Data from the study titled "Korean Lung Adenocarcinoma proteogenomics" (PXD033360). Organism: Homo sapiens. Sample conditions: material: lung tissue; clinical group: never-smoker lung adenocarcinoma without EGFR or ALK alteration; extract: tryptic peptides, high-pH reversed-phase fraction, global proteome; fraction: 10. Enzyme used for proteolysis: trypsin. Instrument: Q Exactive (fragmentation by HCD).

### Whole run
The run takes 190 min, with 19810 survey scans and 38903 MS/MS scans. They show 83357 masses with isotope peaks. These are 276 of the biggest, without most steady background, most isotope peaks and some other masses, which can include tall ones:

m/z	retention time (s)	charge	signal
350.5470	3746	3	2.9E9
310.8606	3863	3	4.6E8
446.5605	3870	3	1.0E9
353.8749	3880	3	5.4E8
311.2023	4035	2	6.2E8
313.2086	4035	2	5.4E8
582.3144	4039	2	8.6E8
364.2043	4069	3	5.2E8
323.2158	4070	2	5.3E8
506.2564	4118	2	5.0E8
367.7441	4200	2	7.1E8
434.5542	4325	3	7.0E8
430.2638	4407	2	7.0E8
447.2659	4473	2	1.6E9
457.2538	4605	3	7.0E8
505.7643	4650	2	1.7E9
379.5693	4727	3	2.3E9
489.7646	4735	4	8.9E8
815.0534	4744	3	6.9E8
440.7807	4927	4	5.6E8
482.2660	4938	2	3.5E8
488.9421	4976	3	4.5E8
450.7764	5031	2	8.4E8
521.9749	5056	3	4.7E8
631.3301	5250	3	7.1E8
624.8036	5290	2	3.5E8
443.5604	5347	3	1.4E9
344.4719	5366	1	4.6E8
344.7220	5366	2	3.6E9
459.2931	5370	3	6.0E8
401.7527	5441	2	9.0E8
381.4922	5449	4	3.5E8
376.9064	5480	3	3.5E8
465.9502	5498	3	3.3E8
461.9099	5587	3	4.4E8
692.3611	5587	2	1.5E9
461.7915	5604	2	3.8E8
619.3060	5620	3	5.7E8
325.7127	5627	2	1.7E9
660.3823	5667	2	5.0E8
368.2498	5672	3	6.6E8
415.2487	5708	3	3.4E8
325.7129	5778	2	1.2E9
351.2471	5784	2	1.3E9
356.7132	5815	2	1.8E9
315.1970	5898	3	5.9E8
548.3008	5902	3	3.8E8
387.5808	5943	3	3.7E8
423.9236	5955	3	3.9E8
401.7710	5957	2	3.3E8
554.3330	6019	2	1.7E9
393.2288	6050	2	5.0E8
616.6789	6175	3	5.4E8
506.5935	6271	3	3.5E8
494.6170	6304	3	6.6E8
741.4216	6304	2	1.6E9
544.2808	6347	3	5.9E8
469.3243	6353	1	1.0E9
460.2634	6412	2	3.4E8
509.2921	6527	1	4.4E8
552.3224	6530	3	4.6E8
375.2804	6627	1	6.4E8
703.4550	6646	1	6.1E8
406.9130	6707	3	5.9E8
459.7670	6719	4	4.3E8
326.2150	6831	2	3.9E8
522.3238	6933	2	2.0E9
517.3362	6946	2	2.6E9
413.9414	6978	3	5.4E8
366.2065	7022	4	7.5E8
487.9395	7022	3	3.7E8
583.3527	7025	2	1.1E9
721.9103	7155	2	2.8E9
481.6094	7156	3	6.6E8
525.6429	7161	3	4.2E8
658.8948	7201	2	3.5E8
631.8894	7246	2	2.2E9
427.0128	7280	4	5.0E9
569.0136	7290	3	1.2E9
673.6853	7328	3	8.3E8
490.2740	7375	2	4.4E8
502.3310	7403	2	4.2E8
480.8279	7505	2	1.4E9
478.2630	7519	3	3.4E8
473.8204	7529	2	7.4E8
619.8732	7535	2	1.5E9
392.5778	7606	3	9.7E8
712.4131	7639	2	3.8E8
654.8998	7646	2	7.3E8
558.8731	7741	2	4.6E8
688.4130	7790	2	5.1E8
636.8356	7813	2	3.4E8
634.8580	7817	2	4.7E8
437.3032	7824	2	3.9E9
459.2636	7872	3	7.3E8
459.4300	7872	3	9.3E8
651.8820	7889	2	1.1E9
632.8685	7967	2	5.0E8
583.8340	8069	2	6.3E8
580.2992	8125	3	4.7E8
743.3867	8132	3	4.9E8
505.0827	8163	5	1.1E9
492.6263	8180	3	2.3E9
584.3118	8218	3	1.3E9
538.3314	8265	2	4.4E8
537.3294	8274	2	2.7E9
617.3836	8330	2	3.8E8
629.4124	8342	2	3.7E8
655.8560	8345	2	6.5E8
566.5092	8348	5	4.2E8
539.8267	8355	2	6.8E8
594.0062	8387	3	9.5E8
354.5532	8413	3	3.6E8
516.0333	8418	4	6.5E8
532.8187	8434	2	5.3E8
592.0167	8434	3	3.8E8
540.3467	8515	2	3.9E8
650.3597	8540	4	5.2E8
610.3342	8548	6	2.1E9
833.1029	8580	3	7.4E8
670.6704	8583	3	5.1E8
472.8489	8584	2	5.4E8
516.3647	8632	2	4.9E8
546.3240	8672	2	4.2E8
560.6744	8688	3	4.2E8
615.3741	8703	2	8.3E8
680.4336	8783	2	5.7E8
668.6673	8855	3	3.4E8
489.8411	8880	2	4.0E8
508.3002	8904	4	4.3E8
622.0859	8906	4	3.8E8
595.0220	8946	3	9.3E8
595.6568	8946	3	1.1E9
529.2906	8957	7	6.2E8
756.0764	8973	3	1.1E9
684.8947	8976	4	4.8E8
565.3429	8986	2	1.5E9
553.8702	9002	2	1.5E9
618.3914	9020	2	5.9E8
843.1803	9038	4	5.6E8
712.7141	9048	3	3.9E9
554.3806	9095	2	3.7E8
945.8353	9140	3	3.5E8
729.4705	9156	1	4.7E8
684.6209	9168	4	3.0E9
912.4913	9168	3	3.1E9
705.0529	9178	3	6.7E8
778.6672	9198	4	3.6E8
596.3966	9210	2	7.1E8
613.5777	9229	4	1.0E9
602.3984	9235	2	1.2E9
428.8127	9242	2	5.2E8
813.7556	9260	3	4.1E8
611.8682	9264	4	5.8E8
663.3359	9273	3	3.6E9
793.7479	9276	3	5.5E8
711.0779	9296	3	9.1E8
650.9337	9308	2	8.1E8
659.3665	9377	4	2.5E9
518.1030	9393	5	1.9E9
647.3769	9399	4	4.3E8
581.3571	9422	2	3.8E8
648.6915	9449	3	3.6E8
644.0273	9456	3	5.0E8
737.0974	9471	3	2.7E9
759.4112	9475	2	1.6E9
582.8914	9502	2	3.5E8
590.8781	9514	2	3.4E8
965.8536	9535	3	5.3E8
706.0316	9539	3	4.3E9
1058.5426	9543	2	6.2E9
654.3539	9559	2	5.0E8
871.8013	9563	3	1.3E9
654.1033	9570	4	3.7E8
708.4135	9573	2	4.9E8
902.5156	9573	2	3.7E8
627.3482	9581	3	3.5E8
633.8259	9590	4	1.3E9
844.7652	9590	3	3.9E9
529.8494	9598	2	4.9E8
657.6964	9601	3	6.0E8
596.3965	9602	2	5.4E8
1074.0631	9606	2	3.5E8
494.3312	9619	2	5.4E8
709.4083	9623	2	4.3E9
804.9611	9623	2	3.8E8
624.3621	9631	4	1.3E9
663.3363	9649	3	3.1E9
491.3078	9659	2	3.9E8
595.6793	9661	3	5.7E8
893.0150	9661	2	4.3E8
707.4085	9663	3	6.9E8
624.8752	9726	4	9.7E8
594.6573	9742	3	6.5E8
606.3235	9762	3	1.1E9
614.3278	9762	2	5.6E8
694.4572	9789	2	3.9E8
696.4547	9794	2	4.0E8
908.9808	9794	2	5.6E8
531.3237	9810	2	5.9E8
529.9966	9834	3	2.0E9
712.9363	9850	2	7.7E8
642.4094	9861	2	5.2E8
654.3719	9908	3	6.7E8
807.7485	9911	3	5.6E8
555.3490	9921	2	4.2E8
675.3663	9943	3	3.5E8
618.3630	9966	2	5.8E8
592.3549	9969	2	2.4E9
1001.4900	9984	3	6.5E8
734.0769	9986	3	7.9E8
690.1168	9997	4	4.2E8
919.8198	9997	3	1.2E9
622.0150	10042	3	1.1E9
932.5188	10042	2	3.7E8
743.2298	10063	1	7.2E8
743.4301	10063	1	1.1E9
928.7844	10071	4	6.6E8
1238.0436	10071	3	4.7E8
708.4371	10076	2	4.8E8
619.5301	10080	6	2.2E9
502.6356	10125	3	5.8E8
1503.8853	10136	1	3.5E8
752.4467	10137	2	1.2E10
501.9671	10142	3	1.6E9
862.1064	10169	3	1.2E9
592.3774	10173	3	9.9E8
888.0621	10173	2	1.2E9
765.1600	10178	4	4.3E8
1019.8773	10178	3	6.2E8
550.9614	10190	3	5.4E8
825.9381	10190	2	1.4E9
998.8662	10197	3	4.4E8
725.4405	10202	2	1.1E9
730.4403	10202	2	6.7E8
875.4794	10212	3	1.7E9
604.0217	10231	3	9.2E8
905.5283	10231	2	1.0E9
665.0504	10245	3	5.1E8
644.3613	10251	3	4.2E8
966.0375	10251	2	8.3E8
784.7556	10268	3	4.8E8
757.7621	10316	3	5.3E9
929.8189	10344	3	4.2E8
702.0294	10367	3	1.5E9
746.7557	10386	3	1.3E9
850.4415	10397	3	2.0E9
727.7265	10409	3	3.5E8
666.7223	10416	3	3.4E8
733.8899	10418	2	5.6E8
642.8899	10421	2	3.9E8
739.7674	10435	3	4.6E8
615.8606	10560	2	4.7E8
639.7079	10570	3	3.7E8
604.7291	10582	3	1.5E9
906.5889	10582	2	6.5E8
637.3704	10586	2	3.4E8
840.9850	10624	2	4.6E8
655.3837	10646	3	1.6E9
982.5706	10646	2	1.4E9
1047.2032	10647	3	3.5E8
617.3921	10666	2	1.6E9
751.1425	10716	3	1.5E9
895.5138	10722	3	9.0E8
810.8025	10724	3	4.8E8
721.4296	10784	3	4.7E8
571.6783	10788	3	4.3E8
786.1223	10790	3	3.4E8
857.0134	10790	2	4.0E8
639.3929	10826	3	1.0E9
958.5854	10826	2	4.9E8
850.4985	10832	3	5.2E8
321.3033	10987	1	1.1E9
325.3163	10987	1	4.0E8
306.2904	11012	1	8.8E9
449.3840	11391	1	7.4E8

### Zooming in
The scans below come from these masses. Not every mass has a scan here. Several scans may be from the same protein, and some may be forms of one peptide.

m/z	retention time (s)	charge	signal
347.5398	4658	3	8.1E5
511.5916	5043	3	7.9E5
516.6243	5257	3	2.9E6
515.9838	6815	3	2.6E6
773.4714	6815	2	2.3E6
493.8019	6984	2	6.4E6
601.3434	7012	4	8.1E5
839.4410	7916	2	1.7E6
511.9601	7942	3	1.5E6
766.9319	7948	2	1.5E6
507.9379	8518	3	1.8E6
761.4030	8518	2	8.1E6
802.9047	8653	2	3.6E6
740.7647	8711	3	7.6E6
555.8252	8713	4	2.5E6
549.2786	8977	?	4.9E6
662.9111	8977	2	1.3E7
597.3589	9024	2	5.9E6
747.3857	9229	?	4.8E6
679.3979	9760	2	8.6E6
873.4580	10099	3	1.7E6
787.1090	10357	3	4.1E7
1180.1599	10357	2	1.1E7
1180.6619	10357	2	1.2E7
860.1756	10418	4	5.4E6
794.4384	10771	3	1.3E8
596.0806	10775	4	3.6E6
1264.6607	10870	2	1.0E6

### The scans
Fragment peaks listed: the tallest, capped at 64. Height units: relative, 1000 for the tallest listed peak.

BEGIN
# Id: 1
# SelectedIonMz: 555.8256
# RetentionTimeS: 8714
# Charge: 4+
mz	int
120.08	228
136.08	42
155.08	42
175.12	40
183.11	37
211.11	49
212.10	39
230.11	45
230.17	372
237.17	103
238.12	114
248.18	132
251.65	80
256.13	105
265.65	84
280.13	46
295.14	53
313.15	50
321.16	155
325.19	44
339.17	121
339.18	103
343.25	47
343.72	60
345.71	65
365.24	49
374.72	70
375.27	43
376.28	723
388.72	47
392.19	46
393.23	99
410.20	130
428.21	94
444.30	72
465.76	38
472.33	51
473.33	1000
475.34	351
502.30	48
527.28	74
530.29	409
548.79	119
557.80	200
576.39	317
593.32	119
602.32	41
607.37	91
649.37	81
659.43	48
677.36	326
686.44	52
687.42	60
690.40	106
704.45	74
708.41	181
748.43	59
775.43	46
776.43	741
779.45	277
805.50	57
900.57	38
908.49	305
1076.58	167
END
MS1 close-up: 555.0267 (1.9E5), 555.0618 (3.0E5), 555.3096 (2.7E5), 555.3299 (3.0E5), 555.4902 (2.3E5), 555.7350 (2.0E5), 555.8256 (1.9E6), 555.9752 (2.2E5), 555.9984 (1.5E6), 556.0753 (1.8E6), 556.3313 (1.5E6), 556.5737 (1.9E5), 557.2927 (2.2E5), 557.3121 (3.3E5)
Annotation:
m/z 376.28: y1
m/z 475.34: y2
m/z 576.39: y3
m/z 704.45: y4
m/z 805.50: y5
m/z 393.23: b1
m/z 530.29: b2
m/z 265.65: b2++
m/z 677.36: b3
m/z 339.18: b3++
m/z 776.43: b4
m/z 388.72: b4++
m/z 465.76: b6++
m/z 602.32: b9++
m/z 686.44: y4-H2O
m/z 687.42: y4-NH3
m/z 343.72: y4-H2O++
m/z 900.57: y6-H2O
m/z 557.80: b8-H2O++
m/z 593.32: b9-H2O++
m/z 365.24: a1
m/z 502.30: a2
m/z 649.37: a3
m/z 748.43: a4
m/z 155.08: internal PG
m/z 212.10: internal TQ-H2O
m/z 230.11: internal TQ
m/z 238.12: internal PGT-H2O
m/z 256.13: internal PGT
m/z 428.21: internal PGTTA
m/z 527.28: internal PGTTAV
m/z 120.08: immonium F
m/z 136.08: immonium Y
m/z 230.17: tag ion
Possible identities:
1) (+229.16)-YHFVPGTTAVLTQTVK(+229.16) (99%)
From: Proteasome subunit beta type-10 (PSMB10, P40306)

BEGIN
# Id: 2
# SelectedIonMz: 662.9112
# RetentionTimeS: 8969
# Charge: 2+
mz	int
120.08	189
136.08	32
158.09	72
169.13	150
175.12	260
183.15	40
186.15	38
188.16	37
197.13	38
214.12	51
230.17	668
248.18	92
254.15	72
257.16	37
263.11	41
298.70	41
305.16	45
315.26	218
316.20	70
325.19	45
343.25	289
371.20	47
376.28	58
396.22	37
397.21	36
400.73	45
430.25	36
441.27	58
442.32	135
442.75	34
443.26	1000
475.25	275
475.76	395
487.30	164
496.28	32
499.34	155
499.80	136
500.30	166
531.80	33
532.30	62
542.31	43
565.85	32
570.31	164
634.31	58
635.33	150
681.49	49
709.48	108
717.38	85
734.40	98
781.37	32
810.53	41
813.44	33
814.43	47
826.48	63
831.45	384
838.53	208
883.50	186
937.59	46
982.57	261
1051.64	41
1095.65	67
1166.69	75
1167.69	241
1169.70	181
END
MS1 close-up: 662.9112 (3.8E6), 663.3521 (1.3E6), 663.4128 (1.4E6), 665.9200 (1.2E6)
Annotation:
m/z 175.12: y1
m/z 487.30: y4
m/z 826.48: y7
m/z 883.50: y8
m/z 982.57: y9
m/z 343.25: b1
m/z 442.32: b2
m/z 499.34: b3
m/z 709.48: b5
m/z 838.53: b6
m/z 937.59: b7
m/z 1051.64: b8
m/z 158.09: y1-NH3
m/z 257.16: y2-NH3
m/z 371.20: y3-NH3
m/z 315.26: a1
m/z 681.49: a5
m/z 810.53: a6
m/z 254.15: internal VGP
m/z 397.21: internal GPLE
m/z 230.17: tag ion
Possible identities:
1) (+229.16)-IVGPLEVNVR (99%)
From: Cartilage intermediate layer protein 1 (CILP, O75339)

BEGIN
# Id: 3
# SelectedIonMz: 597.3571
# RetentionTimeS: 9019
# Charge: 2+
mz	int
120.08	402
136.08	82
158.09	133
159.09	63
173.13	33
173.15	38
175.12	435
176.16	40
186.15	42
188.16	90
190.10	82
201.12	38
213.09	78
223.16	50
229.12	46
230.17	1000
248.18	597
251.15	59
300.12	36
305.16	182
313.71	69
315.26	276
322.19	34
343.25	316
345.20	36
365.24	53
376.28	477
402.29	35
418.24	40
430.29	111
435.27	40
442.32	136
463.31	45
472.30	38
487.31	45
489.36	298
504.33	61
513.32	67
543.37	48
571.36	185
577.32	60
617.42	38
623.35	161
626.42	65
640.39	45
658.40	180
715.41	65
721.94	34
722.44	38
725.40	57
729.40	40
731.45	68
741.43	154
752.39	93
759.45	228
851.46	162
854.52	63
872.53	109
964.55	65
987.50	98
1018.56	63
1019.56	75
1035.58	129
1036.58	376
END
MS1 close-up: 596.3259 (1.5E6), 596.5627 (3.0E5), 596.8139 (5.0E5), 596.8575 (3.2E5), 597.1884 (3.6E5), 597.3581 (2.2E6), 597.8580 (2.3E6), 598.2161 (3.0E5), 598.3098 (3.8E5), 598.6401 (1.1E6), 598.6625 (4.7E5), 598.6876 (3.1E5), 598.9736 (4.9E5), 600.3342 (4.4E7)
Annotation:
m/z 175.12: y1
m/z 322.19: y2
m/z 435.27: y3
m/z 623.35: y5
m/z 752.39: y6
m/z 851.46: y7
m/z 343.25: b1
m/z 442.32: b2
m/z 571.36: b3
m/z 658.40: b4
m/z 759.45: b5
m/z 872.53: b6
m/z 158.09: y1-NH3
m/z 305.16: y2-NH3
m/z 418.24: y3-NH3
m/z 640.39: b4-H2O
m/z 741.43: b5-H2O
m/z 854.52: b6-H2O
m/z 315.26: a1
m/z 543.37: a3
m/z 731.45: a5
m/z 201.12: internal VE-CO
m/z 229.12: internal VE
m/z 120.08: immonium F
m/z 230.17: tag ion
Possible identities:
1) (+229.16)-IVESTLFR (99%)
From: Dedicator of cytokinesis protein 5 (DOCK5, Q9H7D0)

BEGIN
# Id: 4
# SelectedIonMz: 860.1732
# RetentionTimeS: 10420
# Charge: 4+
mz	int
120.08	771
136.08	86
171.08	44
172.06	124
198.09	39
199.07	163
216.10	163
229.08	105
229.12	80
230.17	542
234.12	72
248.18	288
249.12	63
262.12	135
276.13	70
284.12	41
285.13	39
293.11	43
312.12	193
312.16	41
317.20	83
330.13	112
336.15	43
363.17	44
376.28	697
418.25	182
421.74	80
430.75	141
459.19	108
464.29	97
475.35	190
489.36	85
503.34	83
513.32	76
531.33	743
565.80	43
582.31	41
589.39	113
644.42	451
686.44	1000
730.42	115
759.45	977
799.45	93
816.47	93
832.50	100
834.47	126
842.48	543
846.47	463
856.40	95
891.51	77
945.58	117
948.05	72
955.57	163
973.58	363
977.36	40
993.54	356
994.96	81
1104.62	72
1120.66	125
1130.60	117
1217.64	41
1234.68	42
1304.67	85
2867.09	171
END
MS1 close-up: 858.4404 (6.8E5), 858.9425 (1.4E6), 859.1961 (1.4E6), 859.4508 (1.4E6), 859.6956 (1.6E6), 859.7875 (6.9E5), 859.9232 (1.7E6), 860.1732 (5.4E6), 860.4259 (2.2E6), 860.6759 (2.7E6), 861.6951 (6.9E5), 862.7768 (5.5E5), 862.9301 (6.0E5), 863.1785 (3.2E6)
Annotation:
m/z 376.28: y1
m/z 475.35: y2
m/z 589.39: y3
m/z 686.44: y4
m/z 846.47: y5
m/z 993.54: y6
m/z 1130.60: y7
m/z 565.80: y7++
m/z 1217.64: y8
m/z 1304.67: y9
m/z 856.40: y12++
m/z 317.20: b1
m/z 418.25: b2
m/z 531.33: b3
m/z 644.42: b4
m/z 759.45: b5
m/z 973.58: b7
m/z 1120.66: b8
m/z 1234.68: b9
m/z 513.32: b3-H2O
m/z 842.48: b6-H2O
m/z 955.57: b7-H2O
m/z 503.34: a3
m/z 945.58: a7
m/z 198.09: internal NT-H2O
m/z 216.10: internal NT
m/z 229.12: internal ID
m/z 234.12: internal FN-CO
m/z 262.12: internal FN
m/z 285.13: internal HF
m/z 293.11: internal YE
m/z 363.17: internal FNT
m/z 120.08: immonium F
m/z 136.08: immonium Y
m/z 230.17: tag ion
Possible identities:
1) (+229.16)-STLIDTLFNTNFEDYESSHFC(+57.02)PNVK(+229.16) as its M+1 isotope (75%)
2) (+229.16)-STLIDTLFNTN(+0.98)FEDYESSHFC(+57.02)PNVK(+229.16) (20%)
The extra dalton could be deamidation or an isotope peak.
From: Septin-10 (SEPTIN10, Q9P0V9)

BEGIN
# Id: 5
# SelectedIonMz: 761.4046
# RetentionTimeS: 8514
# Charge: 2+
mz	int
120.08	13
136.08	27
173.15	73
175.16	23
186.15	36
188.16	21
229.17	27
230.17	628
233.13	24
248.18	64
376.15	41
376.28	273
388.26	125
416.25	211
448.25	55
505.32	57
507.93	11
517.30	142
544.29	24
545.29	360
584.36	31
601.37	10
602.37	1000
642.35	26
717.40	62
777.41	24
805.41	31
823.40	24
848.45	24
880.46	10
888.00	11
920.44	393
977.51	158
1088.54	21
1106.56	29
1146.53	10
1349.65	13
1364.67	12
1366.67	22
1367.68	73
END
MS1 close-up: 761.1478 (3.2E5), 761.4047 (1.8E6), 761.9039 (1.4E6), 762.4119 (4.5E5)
Annotation:
m/z 376.28: y1
m/z 505.32: y2
m/z 602.37: y3
m/z 717.40: y4
m/z 880.46: y5
m/z 977.51: y6
m/z 1106.56: y7
m/z 416.25: b1
m/z 545.29: b2
m/z 642.35: b3
m/z 805.41: b4
m/z 920.44: b5
m/z 1146.53: b7
m/z 584.36: y3-H2O
m/z 1088.54: y7-H2O
m/z 388.26: a1
m/z 517.30: a2
m/z 777.41: a4
m/z 376.15: internal PYD
m/z 136.08: immonium Y
m/z 230.17: tag ion
Possible identities:
1) (+229.16)-WEPYDPEK(+229.16) (99%)
From: Protein FAM50A (FAM50A, Q14320)

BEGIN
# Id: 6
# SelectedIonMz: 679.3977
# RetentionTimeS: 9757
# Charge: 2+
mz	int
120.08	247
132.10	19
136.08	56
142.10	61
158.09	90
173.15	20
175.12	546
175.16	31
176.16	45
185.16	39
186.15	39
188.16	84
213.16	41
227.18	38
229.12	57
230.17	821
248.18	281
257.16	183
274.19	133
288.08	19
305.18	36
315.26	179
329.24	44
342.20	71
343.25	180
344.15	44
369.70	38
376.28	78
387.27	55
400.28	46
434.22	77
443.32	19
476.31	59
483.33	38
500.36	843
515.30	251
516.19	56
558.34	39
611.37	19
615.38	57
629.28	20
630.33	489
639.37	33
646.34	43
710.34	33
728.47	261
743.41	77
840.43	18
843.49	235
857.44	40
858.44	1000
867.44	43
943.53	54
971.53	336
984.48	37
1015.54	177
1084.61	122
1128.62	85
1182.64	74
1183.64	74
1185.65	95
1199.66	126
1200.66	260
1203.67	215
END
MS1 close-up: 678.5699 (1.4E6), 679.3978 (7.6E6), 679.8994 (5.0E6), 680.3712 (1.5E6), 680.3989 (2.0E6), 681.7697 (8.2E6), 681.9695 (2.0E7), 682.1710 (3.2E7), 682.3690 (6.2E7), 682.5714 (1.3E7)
Annotation:
m/z 175.12: y1
m/z 274.19: y2
m/z 387.27: y3
m/z 500.36: y4
m/z 615.38: y5
m/z 728.47: y6
m/z 843.49: y7
m/z 1015.54: y9
m/z 343.25: b1
m/z 400.28: b2
m/z 515.30: b3
m/z 630.33: b4
m/z 743.41: b5
m/z 858.44: b6
m/z 971.53: b7
m/z 1084.61: b8
m/z 158.09: y1-NH3
m/z 257.16: y2-NH3
m/z 483.33: y4-NH3
m/z 840.43: b6-H2O
m/z 315.26: a1
m/z 943.53: a7
m/z 185.16: internal IV-CO
m/z 213.16: internal IV
m/z 227.18: internal LI
m/z 229.12: internal DI
m/z 288.08: internal GDD
m/z 342.20: internal IDL
m/z 344.15: internal DDI
m/z 230.17: tag ion
Possible identities:
1) (+229.16)-LGDDIDLIVR (99%)
From: Eukaryotic translation initiation factor 3 subunit D (EIF3D, O15371)

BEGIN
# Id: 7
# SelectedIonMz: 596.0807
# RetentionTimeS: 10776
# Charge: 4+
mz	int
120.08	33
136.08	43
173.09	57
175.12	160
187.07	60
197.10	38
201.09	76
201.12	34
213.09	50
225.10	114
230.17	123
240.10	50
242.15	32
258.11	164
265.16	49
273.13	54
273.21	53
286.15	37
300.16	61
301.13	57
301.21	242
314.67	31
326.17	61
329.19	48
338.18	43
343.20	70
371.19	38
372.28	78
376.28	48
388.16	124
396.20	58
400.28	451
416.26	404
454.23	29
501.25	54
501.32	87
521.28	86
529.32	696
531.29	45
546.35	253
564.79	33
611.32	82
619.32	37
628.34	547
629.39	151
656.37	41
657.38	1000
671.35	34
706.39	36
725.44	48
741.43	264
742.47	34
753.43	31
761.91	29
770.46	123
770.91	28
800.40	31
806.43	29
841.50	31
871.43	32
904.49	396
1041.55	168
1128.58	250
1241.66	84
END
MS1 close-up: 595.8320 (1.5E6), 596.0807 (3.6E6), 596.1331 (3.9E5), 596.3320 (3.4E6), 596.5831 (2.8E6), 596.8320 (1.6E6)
Annotation:
m/z 175.12: y1
m/z 416.26: y3
m/z 531.29: y4
m/z 628.34: y5
m/z 314.67: y5++
m/z 741.43: y6
m/z 904.49: y7
m/z 1041.55: y8
m/z 521.28: y8++
m/z 1128.58: y9
m/z 564.79: y9++
m/z 1241.66: y10
m/z 706.39: y12++
m/z 770.91: y13++
m/z 806.43: y14++
m/z 301.21: b1
m/z 400.28: b2
m/z 529.32: b3
m/z 657.38: b4
m/z 770.46: b5
m/z 841.50: b6
m/z 286.15: y2-NH3
m/z 611.32: y5-NH3
m/z 761.91: y13-H2O++
m/z 753.43: b5-NH3
m/z 273.21: a1
m/z 372.28: a2
m/z 501.32: a3
m/z 629.39: a4
m/z 173.09: internal AE-CO
m/z 187.07: internal EG
m/z 197.10: internal SH-CO
m/z 201.09: internal AE
m/z 201.12: internal LS
m/z 213.09: internal PD
m/z 225.10: internal SH
m/z 240.10: internal EQ-H2O
m/z 242.15: internal QL
m/z 258.11: internal EQ
m/z 273.13: internal HY-CO
m/z 300.16: internal EGL
m/z 301.13: internal HY
m/z 326.17: internal LPD
m/z 338.18: internal LSH
m/z 371.19: internal EQL
m/z 388.16: internal SHY
m/z 454.23: internal PDLQ
m/z 501.25: internal LSHY
m/z 136.08: immonium Y
m/z 230.17: tag ion
Possible identities:
1) (+229.16)-AVEQLAEGLLSHYLPDLQR (99%)
From: Biogenesis of lysosome-related organelles complex 1 subunit 6 (BLOC1S6, Q9UL45)

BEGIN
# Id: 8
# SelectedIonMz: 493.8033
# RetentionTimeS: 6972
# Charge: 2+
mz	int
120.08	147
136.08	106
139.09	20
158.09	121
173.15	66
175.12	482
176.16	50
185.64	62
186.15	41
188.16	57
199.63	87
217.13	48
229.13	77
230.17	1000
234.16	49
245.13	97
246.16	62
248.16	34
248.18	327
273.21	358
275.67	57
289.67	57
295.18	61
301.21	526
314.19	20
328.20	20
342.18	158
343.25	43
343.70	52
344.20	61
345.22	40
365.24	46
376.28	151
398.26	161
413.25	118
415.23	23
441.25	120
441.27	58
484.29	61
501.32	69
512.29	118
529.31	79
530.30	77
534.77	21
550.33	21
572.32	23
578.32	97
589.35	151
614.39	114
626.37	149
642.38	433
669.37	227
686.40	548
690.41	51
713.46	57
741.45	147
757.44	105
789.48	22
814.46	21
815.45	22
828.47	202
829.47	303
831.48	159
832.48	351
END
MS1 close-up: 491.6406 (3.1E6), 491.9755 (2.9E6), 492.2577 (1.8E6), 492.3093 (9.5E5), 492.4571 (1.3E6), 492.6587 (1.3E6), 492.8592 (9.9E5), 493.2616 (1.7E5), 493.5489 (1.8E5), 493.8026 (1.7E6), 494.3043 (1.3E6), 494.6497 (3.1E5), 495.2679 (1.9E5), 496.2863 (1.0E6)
Annotation:
m/z 175.12: y1
m/z 246.16: y2
m/z 345.22: y3
m/z 589.35: y5
m/z 295.18: y5++
m/z 686.40: y6
m/z 343.70: y6++
m/z 301.21: b1
m/z 398.26: b2
m/z 642.38: b4
m/z 741.45: b5
m/z 158.09: y1-NH3
m/z 229.13: y2-NH3
m/z 328.20: y3-NH3
m/z 572.32: y5-NH3
m/z 669.37: y6-NH3
m/z 273.21: a1
m/z 614.39: a4
m/z 713.46: a5
m/z 217.13: internal PF-CO
m/z 245.13: internal PF
m/z 342.18: internal PPF
m/z 344.20: internal PFV
m/z 415.23: internal PFVA
m/z 441.25: internal PPFV
m/z 512.29: internal PPFVA
m/z 120.08: immonium F
m/z 230.17: tag ion
Possible identities:
1) (+229.16)-APPFVAR (90%)
From: Polymerase delta-interacting protein 2 (POLDIP2, Q9Y2S7)

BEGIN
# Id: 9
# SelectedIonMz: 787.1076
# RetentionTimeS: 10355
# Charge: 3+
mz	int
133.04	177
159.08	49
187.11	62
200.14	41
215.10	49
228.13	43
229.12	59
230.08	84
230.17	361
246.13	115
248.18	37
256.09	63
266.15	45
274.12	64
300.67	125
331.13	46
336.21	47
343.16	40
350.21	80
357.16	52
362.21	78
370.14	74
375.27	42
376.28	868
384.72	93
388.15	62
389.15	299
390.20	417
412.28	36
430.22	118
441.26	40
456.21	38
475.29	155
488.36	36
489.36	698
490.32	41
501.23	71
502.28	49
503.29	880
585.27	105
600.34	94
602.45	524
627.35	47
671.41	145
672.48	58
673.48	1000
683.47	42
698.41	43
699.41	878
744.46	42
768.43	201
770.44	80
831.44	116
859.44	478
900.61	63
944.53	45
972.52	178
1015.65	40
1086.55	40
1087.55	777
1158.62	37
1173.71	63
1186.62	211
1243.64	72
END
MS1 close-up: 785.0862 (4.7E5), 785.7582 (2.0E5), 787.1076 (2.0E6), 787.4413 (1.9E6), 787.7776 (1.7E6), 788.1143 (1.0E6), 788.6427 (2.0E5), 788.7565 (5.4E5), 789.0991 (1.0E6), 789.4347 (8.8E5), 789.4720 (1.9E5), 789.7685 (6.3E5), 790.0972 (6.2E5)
Annotation:
m/z 376.28: y1
m/z 489.36: y2
m/z 602.45: y3
m/z 673.48: y4
m/z 900.61: y6
m/z 1173.71: y9
m/z 390.20: b1
m/z 503.29: b2
m/z 600.34: b3
m/z 699.41: b4
m/z 859.44: b5
m/z 972.52: b6
m/z 1087.55: b7
m/z 1186.62: b8
m/z 1243.64: b9
m/z 362.21: a1
m/z 475.29: a2
m/z 671.41: a4
m/z 831.44: a5
m/z 944.53: a6
m/z 1158.62: a8
m/z 159.08: internal GT
m/z 187.11: internal DV-CO
m/z 200.14: internal NI-CO
m/z 215.10: internal DV
m/z 228.13: internal NI
m/z 229.12: internal ID
m/z 230.08: internal DN
m/z 246.13: internal C(+57.02)I-CO
m/z 274.12: internal C(+57.02)I
m/z 331.13: internal TDN
m/z 343.16: internal DNI
m/z 357.16: internal PVC(+57.02)
m/z 388.15: internal GTDN
m/z 389.15: internal C(+57.02)ID
m/z 585.27: internal PVC(+57.02)ID
m/z 133.04: immonium C(cam)
m/z 230.17: tag ion
Possible identities:
1) (+229.16)-C(+57.02)LPVC(+57.02)IDVGTDNIALLK(+229.16) (99%)
From: NAD-dependent malic enzyme, mitochondrial (ME2, P23368)

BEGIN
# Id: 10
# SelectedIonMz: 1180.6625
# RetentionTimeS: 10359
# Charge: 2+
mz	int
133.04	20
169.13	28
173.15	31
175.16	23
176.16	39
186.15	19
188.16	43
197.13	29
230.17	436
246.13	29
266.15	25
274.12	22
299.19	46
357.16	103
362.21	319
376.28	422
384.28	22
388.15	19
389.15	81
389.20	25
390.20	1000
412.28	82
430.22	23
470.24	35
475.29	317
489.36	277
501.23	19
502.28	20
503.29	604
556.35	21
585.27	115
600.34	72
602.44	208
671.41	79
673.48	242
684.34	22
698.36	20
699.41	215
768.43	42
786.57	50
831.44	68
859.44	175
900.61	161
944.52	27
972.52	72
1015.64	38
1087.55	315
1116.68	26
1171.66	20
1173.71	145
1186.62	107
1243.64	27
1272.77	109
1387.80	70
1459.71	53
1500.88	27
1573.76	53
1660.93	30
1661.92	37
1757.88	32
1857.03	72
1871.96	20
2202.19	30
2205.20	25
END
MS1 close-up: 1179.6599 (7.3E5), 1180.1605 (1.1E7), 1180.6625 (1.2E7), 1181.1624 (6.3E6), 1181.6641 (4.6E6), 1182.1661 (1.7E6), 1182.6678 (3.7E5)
Annotation:
m/z 376.28: y1
m/z 489.36: y2
m/z 602.44: y3
m/z 673.48: y4
m/z 786.57: y5
m/z 900.61: y6
m/z 1015.64: y7
m/z 1116.68: y8
m/z 1173.71: y9
m/z 1272.77: y10
m/z 1387.80: y11
m/z 1500.88: y12
m/z 1660.93: y13
m/z 1857.03: y15
m/z 390.20: b1
m/z 503.29: b2
m/z 600.34: b3
m/z 699.41: b4
m/z 859.44: b5
m/z 972.52: b6
m/z 1087.55: b7
m/z 1186.62: b8
m/z 1243.64: b9
m/z 1459.71: b11
m/z 1573.76: b12
m/z 1757.88: b14
m/z 362.21: a1
m/z 475.29: a2
m/z 671.41: a4
m/z 831.44: a5
m/z 944.52: a6
m/z 169.13: internal PV-CO
m/z 197.13: internal PV
m/z 246.13: internal C(+57.02)I-CO
m/z 274.12: internal C(+57.02)I
m/z 357.16: internal PVC(+57.02)
m/z 388.15: internal GTDN
m/z 389.15: internal C(+57.02)ID
m/z 470.24: internal LPVC(+57.02)
m/z 585.27: internal PVC(+57.02)ID
m/z 684.34: internal PVC(+57.02)IDV
m/z 133.04: immonium C(cam)
m/z 230.17: tag ion
Possible identities:
1) (+229.16)-C(+57.02)LPVC(+57.02)IDVGTDNIALLK(+229.16) as its M+1 isotope (99%)
From: NAD-dependent malic enzyme, mitochondrial (ME2, P23368)

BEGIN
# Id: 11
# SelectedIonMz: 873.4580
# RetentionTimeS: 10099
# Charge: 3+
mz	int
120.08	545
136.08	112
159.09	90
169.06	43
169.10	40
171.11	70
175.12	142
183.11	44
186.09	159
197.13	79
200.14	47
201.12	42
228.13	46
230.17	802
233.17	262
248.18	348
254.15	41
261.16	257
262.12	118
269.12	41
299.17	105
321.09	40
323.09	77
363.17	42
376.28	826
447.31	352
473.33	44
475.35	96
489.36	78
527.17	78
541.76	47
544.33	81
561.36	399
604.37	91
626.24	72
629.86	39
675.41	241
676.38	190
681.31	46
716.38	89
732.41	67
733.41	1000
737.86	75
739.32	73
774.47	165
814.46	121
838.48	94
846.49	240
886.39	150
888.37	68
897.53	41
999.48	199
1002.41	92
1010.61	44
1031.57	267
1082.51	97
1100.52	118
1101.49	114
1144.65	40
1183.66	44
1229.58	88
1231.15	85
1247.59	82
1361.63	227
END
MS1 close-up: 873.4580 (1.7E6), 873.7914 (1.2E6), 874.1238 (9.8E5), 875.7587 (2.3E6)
Annotation:
m/z 376.28: y1
m/z 447.31: y2
m/z 561.36: y3
m/z 676.38: y4
m/z 733.41: y5
m/z 846.49: y6
m/z 1031.57: y8
m/z 1144.65: y9
m/z 261.16: b2
m/z 886.39: b7
m/z 999.48: b8
m/z 1100.52: b9
m/z 1247.59: b10
m/z 1361.63: b11
m/z 681.31: b11++
m/z 737.86: b12++
m/z 544.33: y3-NH3
m/z 716.38: y5-NH3
m/z 1082.51: b9-H2O
m/z 541.76: b9-H2O++
m/z 1229.58: b10-H2O
m/z 233.17: a2
m/z 171.11: internal LG
m/z 186.09: internal GQ
m/z 200.14: internal NI-CO
m/z 228.13: internal NI
m/z 262.12: internal FN
m/z 299.17: internal LGQ
m/z 363.17: internal TFN
m/z 527.17: internal NC(+57.02)HD
m/z 120.08: immonium F
m/z 230.17: tag ion
Possible identities:
1) FLVNC(+57.02)HDLTFNILGQIGDNAK(+229.16) (99%)
From: Dedicator of cytokinesis protein 11 (DOCK11, Q5JSL3)

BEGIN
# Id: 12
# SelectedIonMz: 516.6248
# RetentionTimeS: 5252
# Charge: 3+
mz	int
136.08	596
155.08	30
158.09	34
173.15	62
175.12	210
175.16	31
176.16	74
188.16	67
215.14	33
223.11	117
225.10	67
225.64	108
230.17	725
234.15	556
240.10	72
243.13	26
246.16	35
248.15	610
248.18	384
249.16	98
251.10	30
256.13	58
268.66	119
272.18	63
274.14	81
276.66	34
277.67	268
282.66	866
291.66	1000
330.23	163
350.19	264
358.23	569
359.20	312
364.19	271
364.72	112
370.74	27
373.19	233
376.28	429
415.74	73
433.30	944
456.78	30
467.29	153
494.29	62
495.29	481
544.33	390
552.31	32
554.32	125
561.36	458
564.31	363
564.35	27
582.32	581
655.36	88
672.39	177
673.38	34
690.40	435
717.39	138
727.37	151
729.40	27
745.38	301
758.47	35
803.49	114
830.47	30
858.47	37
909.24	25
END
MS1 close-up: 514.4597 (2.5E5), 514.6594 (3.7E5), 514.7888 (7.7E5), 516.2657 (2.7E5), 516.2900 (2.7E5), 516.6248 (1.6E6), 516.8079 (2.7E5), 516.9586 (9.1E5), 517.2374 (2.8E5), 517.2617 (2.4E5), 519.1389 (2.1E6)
Annotation:
m/z 376.28: y1
m/z 433.30: y2
m/z 561.36: y3
m/z 690.40: y4
m/z 803.49: y5
m/z 358.23: b1
m/z 495.29: b2
m/z 248.15: b2++
m/z 582.32: b3
m/z 291.66: b3++
m/z 745.38: b4
m/z 373.19: b4++
m/z 858.47: b5
m/z 544.33: y3-NH3
m/z 672.39: y4-H2O
m/z 673.38: y4-NH3
m/z 564.31: b3-H2O
m/z 282.66: b3-H2O++
m/z 727.37: b4-H2O
m/z 364.19: b4-H2O++
m/z 330.23: a1
m/z 467.29: a2
m/z 554.32: a3
m/z 717.39: a4
m/z 215.14: internal IE-CO
m/z 223.11: internal SY-CO
m/z 225.10: internal HS
m/z 243.13: internal IE
m/z 251.10: internal SY
m/z 136.08: immonium Y
m/z 230.17: tag ion
Possible identities:
1) (+229.16)-QHSYIEQGK(+229.16) (99%)
From: Transcriptional repressor CTCF (CTCF, P49711)

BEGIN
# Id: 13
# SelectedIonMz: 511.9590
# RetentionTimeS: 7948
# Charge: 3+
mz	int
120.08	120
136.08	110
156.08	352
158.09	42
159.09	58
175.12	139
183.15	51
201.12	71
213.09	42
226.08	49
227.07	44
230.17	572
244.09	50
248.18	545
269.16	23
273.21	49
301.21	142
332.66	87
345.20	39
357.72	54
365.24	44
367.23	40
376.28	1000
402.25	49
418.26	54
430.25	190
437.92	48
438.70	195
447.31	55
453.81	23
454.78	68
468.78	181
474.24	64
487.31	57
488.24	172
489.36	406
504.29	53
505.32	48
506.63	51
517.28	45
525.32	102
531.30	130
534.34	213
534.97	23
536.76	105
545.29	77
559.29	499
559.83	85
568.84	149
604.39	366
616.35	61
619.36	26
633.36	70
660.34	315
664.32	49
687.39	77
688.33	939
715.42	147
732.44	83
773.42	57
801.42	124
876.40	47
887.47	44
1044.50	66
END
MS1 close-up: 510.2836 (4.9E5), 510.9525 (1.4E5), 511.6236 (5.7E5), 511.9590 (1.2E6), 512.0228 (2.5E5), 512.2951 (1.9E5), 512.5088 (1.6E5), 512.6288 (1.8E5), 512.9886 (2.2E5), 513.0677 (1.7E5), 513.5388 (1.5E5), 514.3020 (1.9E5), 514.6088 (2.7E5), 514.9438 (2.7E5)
Annotation:
m/z 376.28: y1
m/z 489.36: y2
m/z 604.39: y3
m/z 732.44: y4
m/z 301.21: b1
m/z 430.25: b2
m/z 559.29: b3
m/z 688.33: b4
m/z 801.42: b5
m/z 1044.50: b7
m/z 715.42: y4-NH3
m/z 357.72: y4-H2O++
m/z 273.21: a1
m/z 402.25: a2
m/z 531.30: a3
m/z 660.34: a4
m/z 773.42: a5
m/z 244.09: internal QD
m/z 230.17: tag ion
Possible identities:
1) (+229.16)-AEEELQDIK(+229.16) as its M+1 isotope (99%)
From: Filamin A-interacting protein 1-like (FILIP1L, Q4L180)

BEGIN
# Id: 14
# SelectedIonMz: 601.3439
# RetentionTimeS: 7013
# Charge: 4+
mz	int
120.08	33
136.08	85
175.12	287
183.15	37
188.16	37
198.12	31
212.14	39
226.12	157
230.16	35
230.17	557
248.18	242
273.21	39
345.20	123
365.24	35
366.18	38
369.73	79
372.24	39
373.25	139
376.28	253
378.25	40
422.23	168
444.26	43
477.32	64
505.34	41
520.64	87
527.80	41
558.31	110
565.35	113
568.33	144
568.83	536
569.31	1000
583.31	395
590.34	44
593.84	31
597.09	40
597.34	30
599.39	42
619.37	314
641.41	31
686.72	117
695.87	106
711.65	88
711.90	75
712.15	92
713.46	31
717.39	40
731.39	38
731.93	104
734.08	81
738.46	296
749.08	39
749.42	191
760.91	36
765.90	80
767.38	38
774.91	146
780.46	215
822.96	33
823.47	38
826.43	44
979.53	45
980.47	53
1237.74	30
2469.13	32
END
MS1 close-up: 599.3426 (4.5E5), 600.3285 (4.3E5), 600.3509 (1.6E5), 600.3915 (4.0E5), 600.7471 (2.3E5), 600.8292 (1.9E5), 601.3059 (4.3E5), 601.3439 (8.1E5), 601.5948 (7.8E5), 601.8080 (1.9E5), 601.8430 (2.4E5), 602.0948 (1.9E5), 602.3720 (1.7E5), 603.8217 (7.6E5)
Annotation:
m/z 175.12: y1
m/z 378.25: y6++
m/z 1237.74: y11
m/z 619.37: y11++
m/z 731.93: y13++
m/z 780.46: y14++
m/z 520.64: y14+++
m/z 686.72: y18+++
m/z 345.20: b1
m/z 444.26: b2
m/z 558.31: b3
m/z 422.23: b5++
m/z 583.31: b8++
m/z 695.87: b10++
m/z 731.39: b11++
m/z 774.91: b12++
m/z 641.41: y5-NH3
m/z 738.46: y6-NH3
m/z 369.73: y6-NH3++
m/z 826.43: b5-NH3
m/z 765.90: b12-H2O++
m/z 597.09: parent-NH3++++
m/z 230.17: tag ion
m/z 597.34: parent-NH3++++ isotope
Possible identities:
1) (+229.16)-DVNERPPQPQASVPLRLTR (99%)
From: Chondroitin sulfate proteoglycan 4 (CSPG4, Q6UVK1)

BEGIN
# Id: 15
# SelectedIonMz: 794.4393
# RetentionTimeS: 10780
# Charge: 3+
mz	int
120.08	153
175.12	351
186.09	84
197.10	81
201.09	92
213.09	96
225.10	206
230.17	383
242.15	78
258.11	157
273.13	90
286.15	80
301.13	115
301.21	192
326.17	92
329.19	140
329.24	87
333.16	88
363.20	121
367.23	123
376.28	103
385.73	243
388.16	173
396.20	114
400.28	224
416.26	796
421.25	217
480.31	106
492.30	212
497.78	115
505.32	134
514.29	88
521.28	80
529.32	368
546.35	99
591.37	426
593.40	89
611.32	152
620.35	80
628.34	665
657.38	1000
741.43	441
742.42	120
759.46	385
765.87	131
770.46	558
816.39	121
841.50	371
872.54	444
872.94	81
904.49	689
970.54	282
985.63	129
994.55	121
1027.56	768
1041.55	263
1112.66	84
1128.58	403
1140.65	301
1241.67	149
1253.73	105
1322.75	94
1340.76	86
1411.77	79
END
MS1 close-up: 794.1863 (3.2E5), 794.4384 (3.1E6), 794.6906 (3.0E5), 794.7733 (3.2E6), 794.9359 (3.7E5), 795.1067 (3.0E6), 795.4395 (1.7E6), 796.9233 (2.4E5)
The same neutral mass as scan 7, in a different charge state and at about the same time. The peaks in common include scan 7's y3, y5, y6, y7, y8, y8++, y9 and y10.
Annotation:
m/z 175.12: y1
m/z 416.26: y3
m/z 628.34: y5
m/z 741.43: y6
m/z 904.49: y7
m/z 1041.55: y8
m/z 521.28: y8++
m/z 1128.58: y9
m/z 1241.67: y10
m/z 1411.77: y12
m/z 301.21: b1
m/z 400.28: b2
m/z 529.32: b3
m/z 657.38: b4
m/z 770.46: b5
m/z 841.50: b6
m/z 970.54: b7
m/z 1027.56: b8
m/z 1140.65: b9
m/z 1253.73: b10
m/z 1340.76: b11
m/z 286.15: y2-NH3
m/z 611.32: y5-NH3
m/z 1322.75: b11-H2O
m/z 1112.66: a9
m/z 197.10: internal SH-CO
m/z 201.09: internal AE
m/z 213.09: internal PD
m/z 225.10: internal SH
m/z 242.15: internal QL
m/z 258.11: internal EQ
m/z 273.13: internal HY-CO
m/z 301.13: internal HY
m/z 326.17: internal LPD
m/z 388.16: internal SHY
m/z 230.17: tag ion
Possible identities:
1) (+229.16)-AVEQLAEGLLSHYLPDLQR (99%)
From: Biogenesis of lysosome-related organelles complex 1 subunit 6 (BLOC1S6, Q9UL45)

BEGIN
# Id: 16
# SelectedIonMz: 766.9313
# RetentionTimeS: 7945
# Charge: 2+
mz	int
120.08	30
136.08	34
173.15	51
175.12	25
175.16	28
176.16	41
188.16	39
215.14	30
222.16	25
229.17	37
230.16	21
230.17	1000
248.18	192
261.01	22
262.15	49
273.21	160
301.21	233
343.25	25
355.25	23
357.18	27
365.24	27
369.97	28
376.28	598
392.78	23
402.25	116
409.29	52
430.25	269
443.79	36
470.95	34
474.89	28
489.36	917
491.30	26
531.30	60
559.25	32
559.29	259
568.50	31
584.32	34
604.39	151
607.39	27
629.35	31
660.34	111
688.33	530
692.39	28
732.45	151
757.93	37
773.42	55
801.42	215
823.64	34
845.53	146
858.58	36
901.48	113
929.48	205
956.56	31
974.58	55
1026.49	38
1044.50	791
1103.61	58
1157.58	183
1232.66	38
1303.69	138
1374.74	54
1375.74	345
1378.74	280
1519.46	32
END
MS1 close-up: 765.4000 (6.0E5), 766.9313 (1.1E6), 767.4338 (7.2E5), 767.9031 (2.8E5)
Annotation:
m/z 376.28: y1
m/z 489.36: y2
m/z 604.39: y3
m/z 732.45: y4
m/z 845.53: y5
m/z 974.58: y6
m/z 1103.61: y7
m/z 1232.66: y8
m/z 301.21: b1
m/z 430.25: b2
m/z 559.29: b3
m/z 688.33: b4
m/z 801.42: b5
m/z 929.48: b6
m/z 1044.50: b7
m/z 1157.58: b8
m/z 956.56: y6-H2O
m/z 1026.49: b7-H2O
m/z 273.21: a1
m/z 402.25: a2
m/z 531.30: a3
m/z 660.34: a4
m/z 773.42: a5
m/z 901.48: a6
m/z 757.93: parent-H2O++
m/z 357.18: internal LQD
m/z 230.17: tag ion
Possible identities:
1) (+229.16)-AEEELQDIK(+229.16) (99%)
From: Filamin A-interacting protein 1-like (FILIP1L, Q4L180)

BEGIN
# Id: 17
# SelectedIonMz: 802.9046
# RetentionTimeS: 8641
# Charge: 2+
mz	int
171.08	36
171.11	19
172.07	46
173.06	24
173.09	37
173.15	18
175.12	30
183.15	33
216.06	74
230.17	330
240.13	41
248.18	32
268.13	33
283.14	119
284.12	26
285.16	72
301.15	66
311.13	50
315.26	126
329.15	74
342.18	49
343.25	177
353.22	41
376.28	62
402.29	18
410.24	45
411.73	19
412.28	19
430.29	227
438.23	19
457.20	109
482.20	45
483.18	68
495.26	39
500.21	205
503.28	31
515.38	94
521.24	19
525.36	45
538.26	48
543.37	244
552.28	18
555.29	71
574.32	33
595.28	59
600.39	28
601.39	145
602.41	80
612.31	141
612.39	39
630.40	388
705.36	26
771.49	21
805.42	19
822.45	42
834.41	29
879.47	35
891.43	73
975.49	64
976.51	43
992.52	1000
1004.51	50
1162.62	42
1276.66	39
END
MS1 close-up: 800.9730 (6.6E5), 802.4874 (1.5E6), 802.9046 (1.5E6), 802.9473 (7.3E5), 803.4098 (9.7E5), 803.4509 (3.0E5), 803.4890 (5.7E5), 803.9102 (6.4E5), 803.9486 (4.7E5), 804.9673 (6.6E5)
Annotation: no assignments
Possible identities: unassigned

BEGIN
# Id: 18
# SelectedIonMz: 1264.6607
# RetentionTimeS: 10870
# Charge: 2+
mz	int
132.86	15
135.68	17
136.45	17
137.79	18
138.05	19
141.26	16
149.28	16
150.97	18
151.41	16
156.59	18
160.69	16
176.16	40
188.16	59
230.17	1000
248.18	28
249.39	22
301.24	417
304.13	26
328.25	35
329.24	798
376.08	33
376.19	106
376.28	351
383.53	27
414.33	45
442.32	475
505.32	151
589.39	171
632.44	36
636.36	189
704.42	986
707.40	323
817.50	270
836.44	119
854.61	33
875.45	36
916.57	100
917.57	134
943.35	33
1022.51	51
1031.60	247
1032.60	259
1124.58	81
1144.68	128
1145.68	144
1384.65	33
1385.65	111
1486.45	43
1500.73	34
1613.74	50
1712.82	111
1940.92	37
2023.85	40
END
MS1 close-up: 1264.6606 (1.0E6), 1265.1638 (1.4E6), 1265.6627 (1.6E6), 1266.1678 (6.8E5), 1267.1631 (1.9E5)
Annotation:
m/z 376.28: y1
m/z 505.32: y2
m/z 636.36: y3
m/z 707.40: y4
m/z 836.44: y5
m/z 1022.51: y6
m/z 1384.65: y9
m/z 329.24: b1
m/z 442.32: b2
m/z 589.39: b3
m/z 704.42: b4
m/z 817.50: b5
m/z 916.57: b6
m/z 1031.60: b7
m/z 1144.68: b8
m/z 301.24: a1
m/z 414.33: a2
m/z 376.19: internal IFD
m/z 230.17: tag ion
m/z 1032.60: b7 isotope
m/z 1145.68: b8 isotope
Possible identities:
1) (+229.16)-VIFDIVDLC(+57.02)TTWEAMEK(+229.16) (99%)
From: Aldo-keto reductase family 1 member C3 (AKR1C3, P42330)

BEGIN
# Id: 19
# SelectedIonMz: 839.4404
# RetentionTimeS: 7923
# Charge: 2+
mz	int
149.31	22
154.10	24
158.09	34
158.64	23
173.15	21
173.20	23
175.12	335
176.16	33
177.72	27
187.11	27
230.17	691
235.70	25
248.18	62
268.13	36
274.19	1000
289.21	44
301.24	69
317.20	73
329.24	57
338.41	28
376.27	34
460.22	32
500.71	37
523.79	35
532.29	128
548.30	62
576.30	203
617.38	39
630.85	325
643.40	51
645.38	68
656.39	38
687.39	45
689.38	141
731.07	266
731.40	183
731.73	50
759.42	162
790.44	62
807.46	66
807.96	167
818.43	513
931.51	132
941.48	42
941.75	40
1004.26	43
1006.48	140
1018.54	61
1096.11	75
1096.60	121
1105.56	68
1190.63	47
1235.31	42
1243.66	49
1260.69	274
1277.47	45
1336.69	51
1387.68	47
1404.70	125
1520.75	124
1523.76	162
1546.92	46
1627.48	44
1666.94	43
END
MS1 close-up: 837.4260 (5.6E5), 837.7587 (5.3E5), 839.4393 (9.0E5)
Annotation:
m/z 175.12: y1
m/z 274.19: y2
m/z 317.20: b1
m/z 532.29: b3
m/z 645.38: b4
m/z 759.42: b5
m/z 1006.48: b7
m/z 1105.56: b8
m/z 1404.70: b11
m/z 158.09: y1-NH3
m/z 1387.68: b11-NH3
m/z 289.21: a1
m/z 617.38: a4
m/z 460.22: internal C(+57.02)SVI
m/z 230.17: tag ion
Possible identities:
1) (+229.16)-STNLNC(+57.02)SVIADVR (85%)
2) something else (15%)
From: Large ribosomal subunit protein mL53 (MRPL53, Q96EL3)

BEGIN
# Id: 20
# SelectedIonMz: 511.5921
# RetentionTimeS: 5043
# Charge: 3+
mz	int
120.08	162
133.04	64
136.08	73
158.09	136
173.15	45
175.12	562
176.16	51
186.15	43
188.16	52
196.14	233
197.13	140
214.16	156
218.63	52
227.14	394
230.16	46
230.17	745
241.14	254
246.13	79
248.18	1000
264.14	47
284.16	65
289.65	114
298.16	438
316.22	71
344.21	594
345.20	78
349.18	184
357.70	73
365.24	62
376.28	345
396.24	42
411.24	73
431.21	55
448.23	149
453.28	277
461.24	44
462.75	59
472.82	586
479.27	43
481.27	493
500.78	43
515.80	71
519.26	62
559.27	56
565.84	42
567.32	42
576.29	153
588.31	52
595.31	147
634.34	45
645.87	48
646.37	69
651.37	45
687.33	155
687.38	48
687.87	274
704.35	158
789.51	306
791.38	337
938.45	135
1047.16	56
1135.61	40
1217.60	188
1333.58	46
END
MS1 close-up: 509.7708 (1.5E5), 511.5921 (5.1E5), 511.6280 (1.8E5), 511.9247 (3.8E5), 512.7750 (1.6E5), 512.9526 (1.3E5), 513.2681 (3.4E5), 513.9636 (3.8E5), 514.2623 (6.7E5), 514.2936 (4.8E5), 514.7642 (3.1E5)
Annotation:
m/z 175.12: y1
m/z 448.23: y3
m/z 576.29: y4
m/z 704.35: y5
m/z 791.38: y6
m/z 938.45: y7
m/z 344.21: b1
m/z 481.27: b2
m/z 241.14: b2++
m/z 595.31: b3
m/z 298.16: b3++
m/z 158.09: y1-NH3
m/z 431.21: y3-NH3
m/z 559.27: y4-NH3
m/z 687.33: y5-NH3
m/z 289.65: b3-NH3++
m/z 316.22: a1
m/z 453.28: a2
m/z 567.32: a3
m/z 120.08: immonium F
m/z 133.04: immonium C(cam)
m/z 230.17: tag ion
Possible identities:
1) (+229.16)-NHNFSQQC(+57.02)LR (99%)
From: Eukaryotic translation initiation factor 3 subunit D (EIF3D, O15371)

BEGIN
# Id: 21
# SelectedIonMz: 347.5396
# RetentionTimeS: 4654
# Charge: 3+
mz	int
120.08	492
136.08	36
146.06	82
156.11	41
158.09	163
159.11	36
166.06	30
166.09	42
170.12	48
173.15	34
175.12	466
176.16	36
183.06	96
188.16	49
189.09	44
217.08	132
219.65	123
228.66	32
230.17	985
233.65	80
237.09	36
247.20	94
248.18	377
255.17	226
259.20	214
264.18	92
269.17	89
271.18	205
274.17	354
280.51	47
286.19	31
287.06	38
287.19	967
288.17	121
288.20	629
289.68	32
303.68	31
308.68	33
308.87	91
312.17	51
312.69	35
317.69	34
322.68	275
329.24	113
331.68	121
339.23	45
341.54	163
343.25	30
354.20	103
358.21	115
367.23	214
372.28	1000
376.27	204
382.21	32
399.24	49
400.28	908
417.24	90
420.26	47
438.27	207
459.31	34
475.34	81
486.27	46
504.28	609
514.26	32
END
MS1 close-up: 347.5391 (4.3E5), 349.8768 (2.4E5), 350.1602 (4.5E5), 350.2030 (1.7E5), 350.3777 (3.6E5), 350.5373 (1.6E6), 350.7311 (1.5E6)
Annotation:
m/z 175.12: y1
m/z 288.20: y2
m/z 417.24: y3
m/z 504.28: y4
m/z 287.19: b1
m/z 400.28: b2
m/z 269.17: b3++
m/z 312.69: b4++
m/z 158.09: y1-NH3
m/z 271.18: y2-NH3
m/z 399.24: y3-H2O
m/z 486.27: y4-H2O
m/z 312.17: y5-H2O++
m/z 303.68: b4-H2O++
m/z 259.20: a1
m/z 372.28: a2
m/z 341.54: parent-H2O+++
m/z 189.09: internal SE-CO
m/z 217.08: internal SE
m/z 230.17: tag ion
Possible identities:
1) (+229.16)-GLHSEIR (99%)
From: Coiled-coil domain-containing protein 92 (CCDC92, Q53HC0)

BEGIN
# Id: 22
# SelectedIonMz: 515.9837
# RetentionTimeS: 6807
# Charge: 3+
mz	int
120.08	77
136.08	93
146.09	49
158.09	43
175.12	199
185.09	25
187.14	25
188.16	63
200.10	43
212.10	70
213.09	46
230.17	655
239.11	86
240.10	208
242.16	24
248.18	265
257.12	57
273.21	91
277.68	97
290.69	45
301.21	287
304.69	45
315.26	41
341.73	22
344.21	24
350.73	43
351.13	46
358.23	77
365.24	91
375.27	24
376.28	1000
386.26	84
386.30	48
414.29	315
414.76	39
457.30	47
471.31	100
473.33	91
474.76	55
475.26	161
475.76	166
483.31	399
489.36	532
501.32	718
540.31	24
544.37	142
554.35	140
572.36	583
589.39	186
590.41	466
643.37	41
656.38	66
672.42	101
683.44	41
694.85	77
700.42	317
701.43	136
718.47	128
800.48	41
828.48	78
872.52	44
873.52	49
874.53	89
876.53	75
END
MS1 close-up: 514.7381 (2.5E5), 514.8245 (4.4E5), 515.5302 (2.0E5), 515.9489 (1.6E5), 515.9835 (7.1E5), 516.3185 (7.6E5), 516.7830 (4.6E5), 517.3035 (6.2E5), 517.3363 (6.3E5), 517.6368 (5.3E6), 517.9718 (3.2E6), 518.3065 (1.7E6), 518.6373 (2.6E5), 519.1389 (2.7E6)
Annotation:
m/z 376.28: y1
m/z 489.36: y2
m/z 590.41: y3
m/z 718.47: y4
m/z 301.21: b1
m/z 414.29: b2
m/z 501.32: b3
m/z 572.36: b4
m/z 700.42: b5
m/z 828.48: b6
m/z 350.73: y4-H2O++
m/z 414.76: y5-H2O++
m/z 483.31: b3-H2O
m/z 554.35: b4-H2O
m/z 273.21: a1
m/z 386.30: a2
m/z 473.33: a3
m/z 544.37: a4
m/z 672.42: a5
m/z 800.48: a6
m/z 200.10: internal AQ
m/z 257.12: internal QQ
m/z 230.17: tag ion
Possible identities:
1) (+229.16)-ALSAQQQTLK(+229.16) (99%)
From: Spermatogenesis-associated protein 20 (SPATA20, Q8TB22)

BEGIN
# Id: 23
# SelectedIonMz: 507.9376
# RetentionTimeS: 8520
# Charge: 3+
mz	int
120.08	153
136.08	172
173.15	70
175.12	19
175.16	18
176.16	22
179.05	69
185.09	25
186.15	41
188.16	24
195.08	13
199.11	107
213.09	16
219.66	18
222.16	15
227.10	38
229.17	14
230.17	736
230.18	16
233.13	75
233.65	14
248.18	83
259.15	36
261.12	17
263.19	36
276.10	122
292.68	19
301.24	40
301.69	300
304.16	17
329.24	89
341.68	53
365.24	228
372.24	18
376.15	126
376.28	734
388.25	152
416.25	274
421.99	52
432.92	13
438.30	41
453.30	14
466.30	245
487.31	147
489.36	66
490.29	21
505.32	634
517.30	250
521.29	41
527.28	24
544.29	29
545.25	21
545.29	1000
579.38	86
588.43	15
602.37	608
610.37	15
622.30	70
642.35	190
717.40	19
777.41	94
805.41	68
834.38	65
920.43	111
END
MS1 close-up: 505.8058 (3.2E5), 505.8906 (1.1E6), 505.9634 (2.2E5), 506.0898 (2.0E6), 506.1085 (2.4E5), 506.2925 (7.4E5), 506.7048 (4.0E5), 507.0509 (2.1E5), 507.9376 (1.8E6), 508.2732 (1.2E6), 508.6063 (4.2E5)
The same neutral mass as scan 5, in a different charge state and at about the same time. Shared peaks include that scan's b2, b3, b4, b5, y1, y2, y3 and y4.
Annotation:
m/z 376.28: y1
m/z 505.32: y2
m/z 602.37: y3
m/z 301.69: y3++
m/z 717.40: y4
m/z 416.25: b1
m/z 545.29: b2
m/z 642.35: b3
m/z 805.41: b4
m/z 920.43: b5
m/z 487.31: y2-H2O
m/z 292.68: y3-H2O++
m/z 527.28: b2-H2O
m/z 388.25: a1
m/z 517.30: a2
m/z 777.41: a4
m/z 185.09: internal DP-CO
m/z 199.11: internal EP-CO
m/z 213.09: internal DP
m/z 227.10: internal EP
m/z 233.13: internal PY-CO
m/z 261.12: internal PY
m/z 376.15: internal PYD
m/z 136.08: immonium Y
m/z 230.17: tag ion
Possible identities:
1) (+229.16)-WEPYDPEK(+229.16) (99%)
From: Protein FAM50A (FAM50A, Q14320)

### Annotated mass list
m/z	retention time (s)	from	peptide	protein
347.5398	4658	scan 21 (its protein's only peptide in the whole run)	(+229.16)-GLHSEIR	CCDC92 (rests on one peptide)
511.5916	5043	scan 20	(+229.16)-NHNFSQQC(+57.02)LR	EIF3D
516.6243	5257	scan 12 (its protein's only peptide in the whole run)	(+229.16)-QHSYIEQGK(+229.16)	CTCF (rests on one peptide)
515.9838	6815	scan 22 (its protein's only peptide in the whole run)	(+229.16)-ALSAQQQTLK(+229.16)	SPATA20 (rests on one peptide)
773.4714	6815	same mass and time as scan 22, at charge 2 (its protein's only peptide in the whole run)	(+229.16)-ALSAQQQTLK(+229.16)	SPATA20 (rests on one peptide)
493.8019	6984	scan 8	(+229.16)-APPFVAR	POLDIP2
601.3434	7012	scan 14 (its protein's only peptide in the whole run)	(+229.16)-DVNERPPQPQASVPLRLTR	CSPG4 (rests on one peptide)
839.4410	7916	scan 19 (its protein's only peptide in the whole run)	(+229.16)-STNLNC(+57.02)SVIADVR	MRPL53 (rests on one peptide)
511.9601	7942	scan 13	(+229.16)-AEEELQDIK(+229.16) as its M+1 isotope	FILIP1L
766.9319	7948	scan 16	(+229.16)-AEEELQDIK(+229.16)	FILIP1L
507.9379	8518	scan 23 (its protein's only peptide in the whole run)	(+229.16)-WEPYDPEK(+229.16)	FAM50A (rests on one peptide)
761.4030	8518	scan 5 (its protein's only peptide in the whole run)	(+229.16)-WEPYDPEK(+229.16)	FAM50A (rests on one peptide)
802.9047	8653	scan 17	unknown	-
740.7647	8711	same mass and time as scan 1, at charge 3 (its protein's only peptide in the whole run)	(+229.16)-YHFVPGTTAVLTQTVK(+229.16)	PSMB10 (rests on one peptide)
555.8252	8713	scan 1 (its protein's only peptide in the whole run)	(+229.16)-YHFVPGTTAVLTQTVK(+229.16)	PSMB10 (rests on one peptide)
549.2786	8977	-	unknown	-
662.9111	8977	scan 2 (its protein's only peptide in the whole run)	(+229.16)-IVGPLEVNVR	CILP (rests on one peptide)
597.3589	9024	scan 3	(+229.16)-IVESTLFR	DOCK5
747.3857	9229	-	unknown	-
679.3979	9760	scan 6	(+229.16)-LGDDIDLIVR	EIF3D
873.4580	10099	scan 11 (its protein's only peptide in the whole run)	FLVNC(+57.02)HDLTFNILGQIGDNAK(+229.16)	DOCK11 (rests on one peptide)
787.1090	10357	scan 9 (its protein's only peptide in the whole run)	(+229.16)-C(+57.02)LPVC(+57.02)IDVGTDNIALLK(+229.16)	ME2 (rests on one peptide)
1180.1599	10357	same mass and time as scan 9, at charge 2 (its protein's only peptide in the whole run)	(+229.16)-C(+57.02)LPVC(+57.02)IDVGTDNIALLK(+229.16)	ME2 (rests on one peptide)
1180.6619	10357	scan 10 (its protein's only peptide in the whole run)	(+229.16)-C(+57.02)LPVC(+57.02)IDVGTDNIALLK(+229.16) as its M+1 isotope	ME2 (rests on one peptide)
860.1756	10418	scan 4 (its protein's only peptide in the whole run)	(+229.16)-STLIDTLFNTNFEDYESSHFC(+57.02)PNVK(+229.16) as its M+1 isotope (uncertain)	SEPTIN10 (rests on one peptide)
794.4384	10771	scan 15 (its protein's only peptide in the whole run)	(+229.16)-AVEQLAEGLLSHYLPDLQR	BLOC1S6 (rests on one peptide)
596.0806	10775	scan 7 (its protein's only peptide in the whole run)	(+229.16)-AVEQLAEGLLSHYLPDLQR	BLOC1S6 (rests on one peptide)
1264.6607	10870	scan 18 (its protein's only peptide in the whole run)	(+229.16)-VIFDIVDLC(+57.02)TTWEAMEK(+229.16)	AKR1C3 (rests on one peptide)

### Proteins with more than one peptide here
- Scans 6 and 20: 2 peptides of Eukaryotic translation initiation factor 3 subunit D (EIF3D, O15371). These scans cover residues 320-329 and 365-374 of its 548 residues.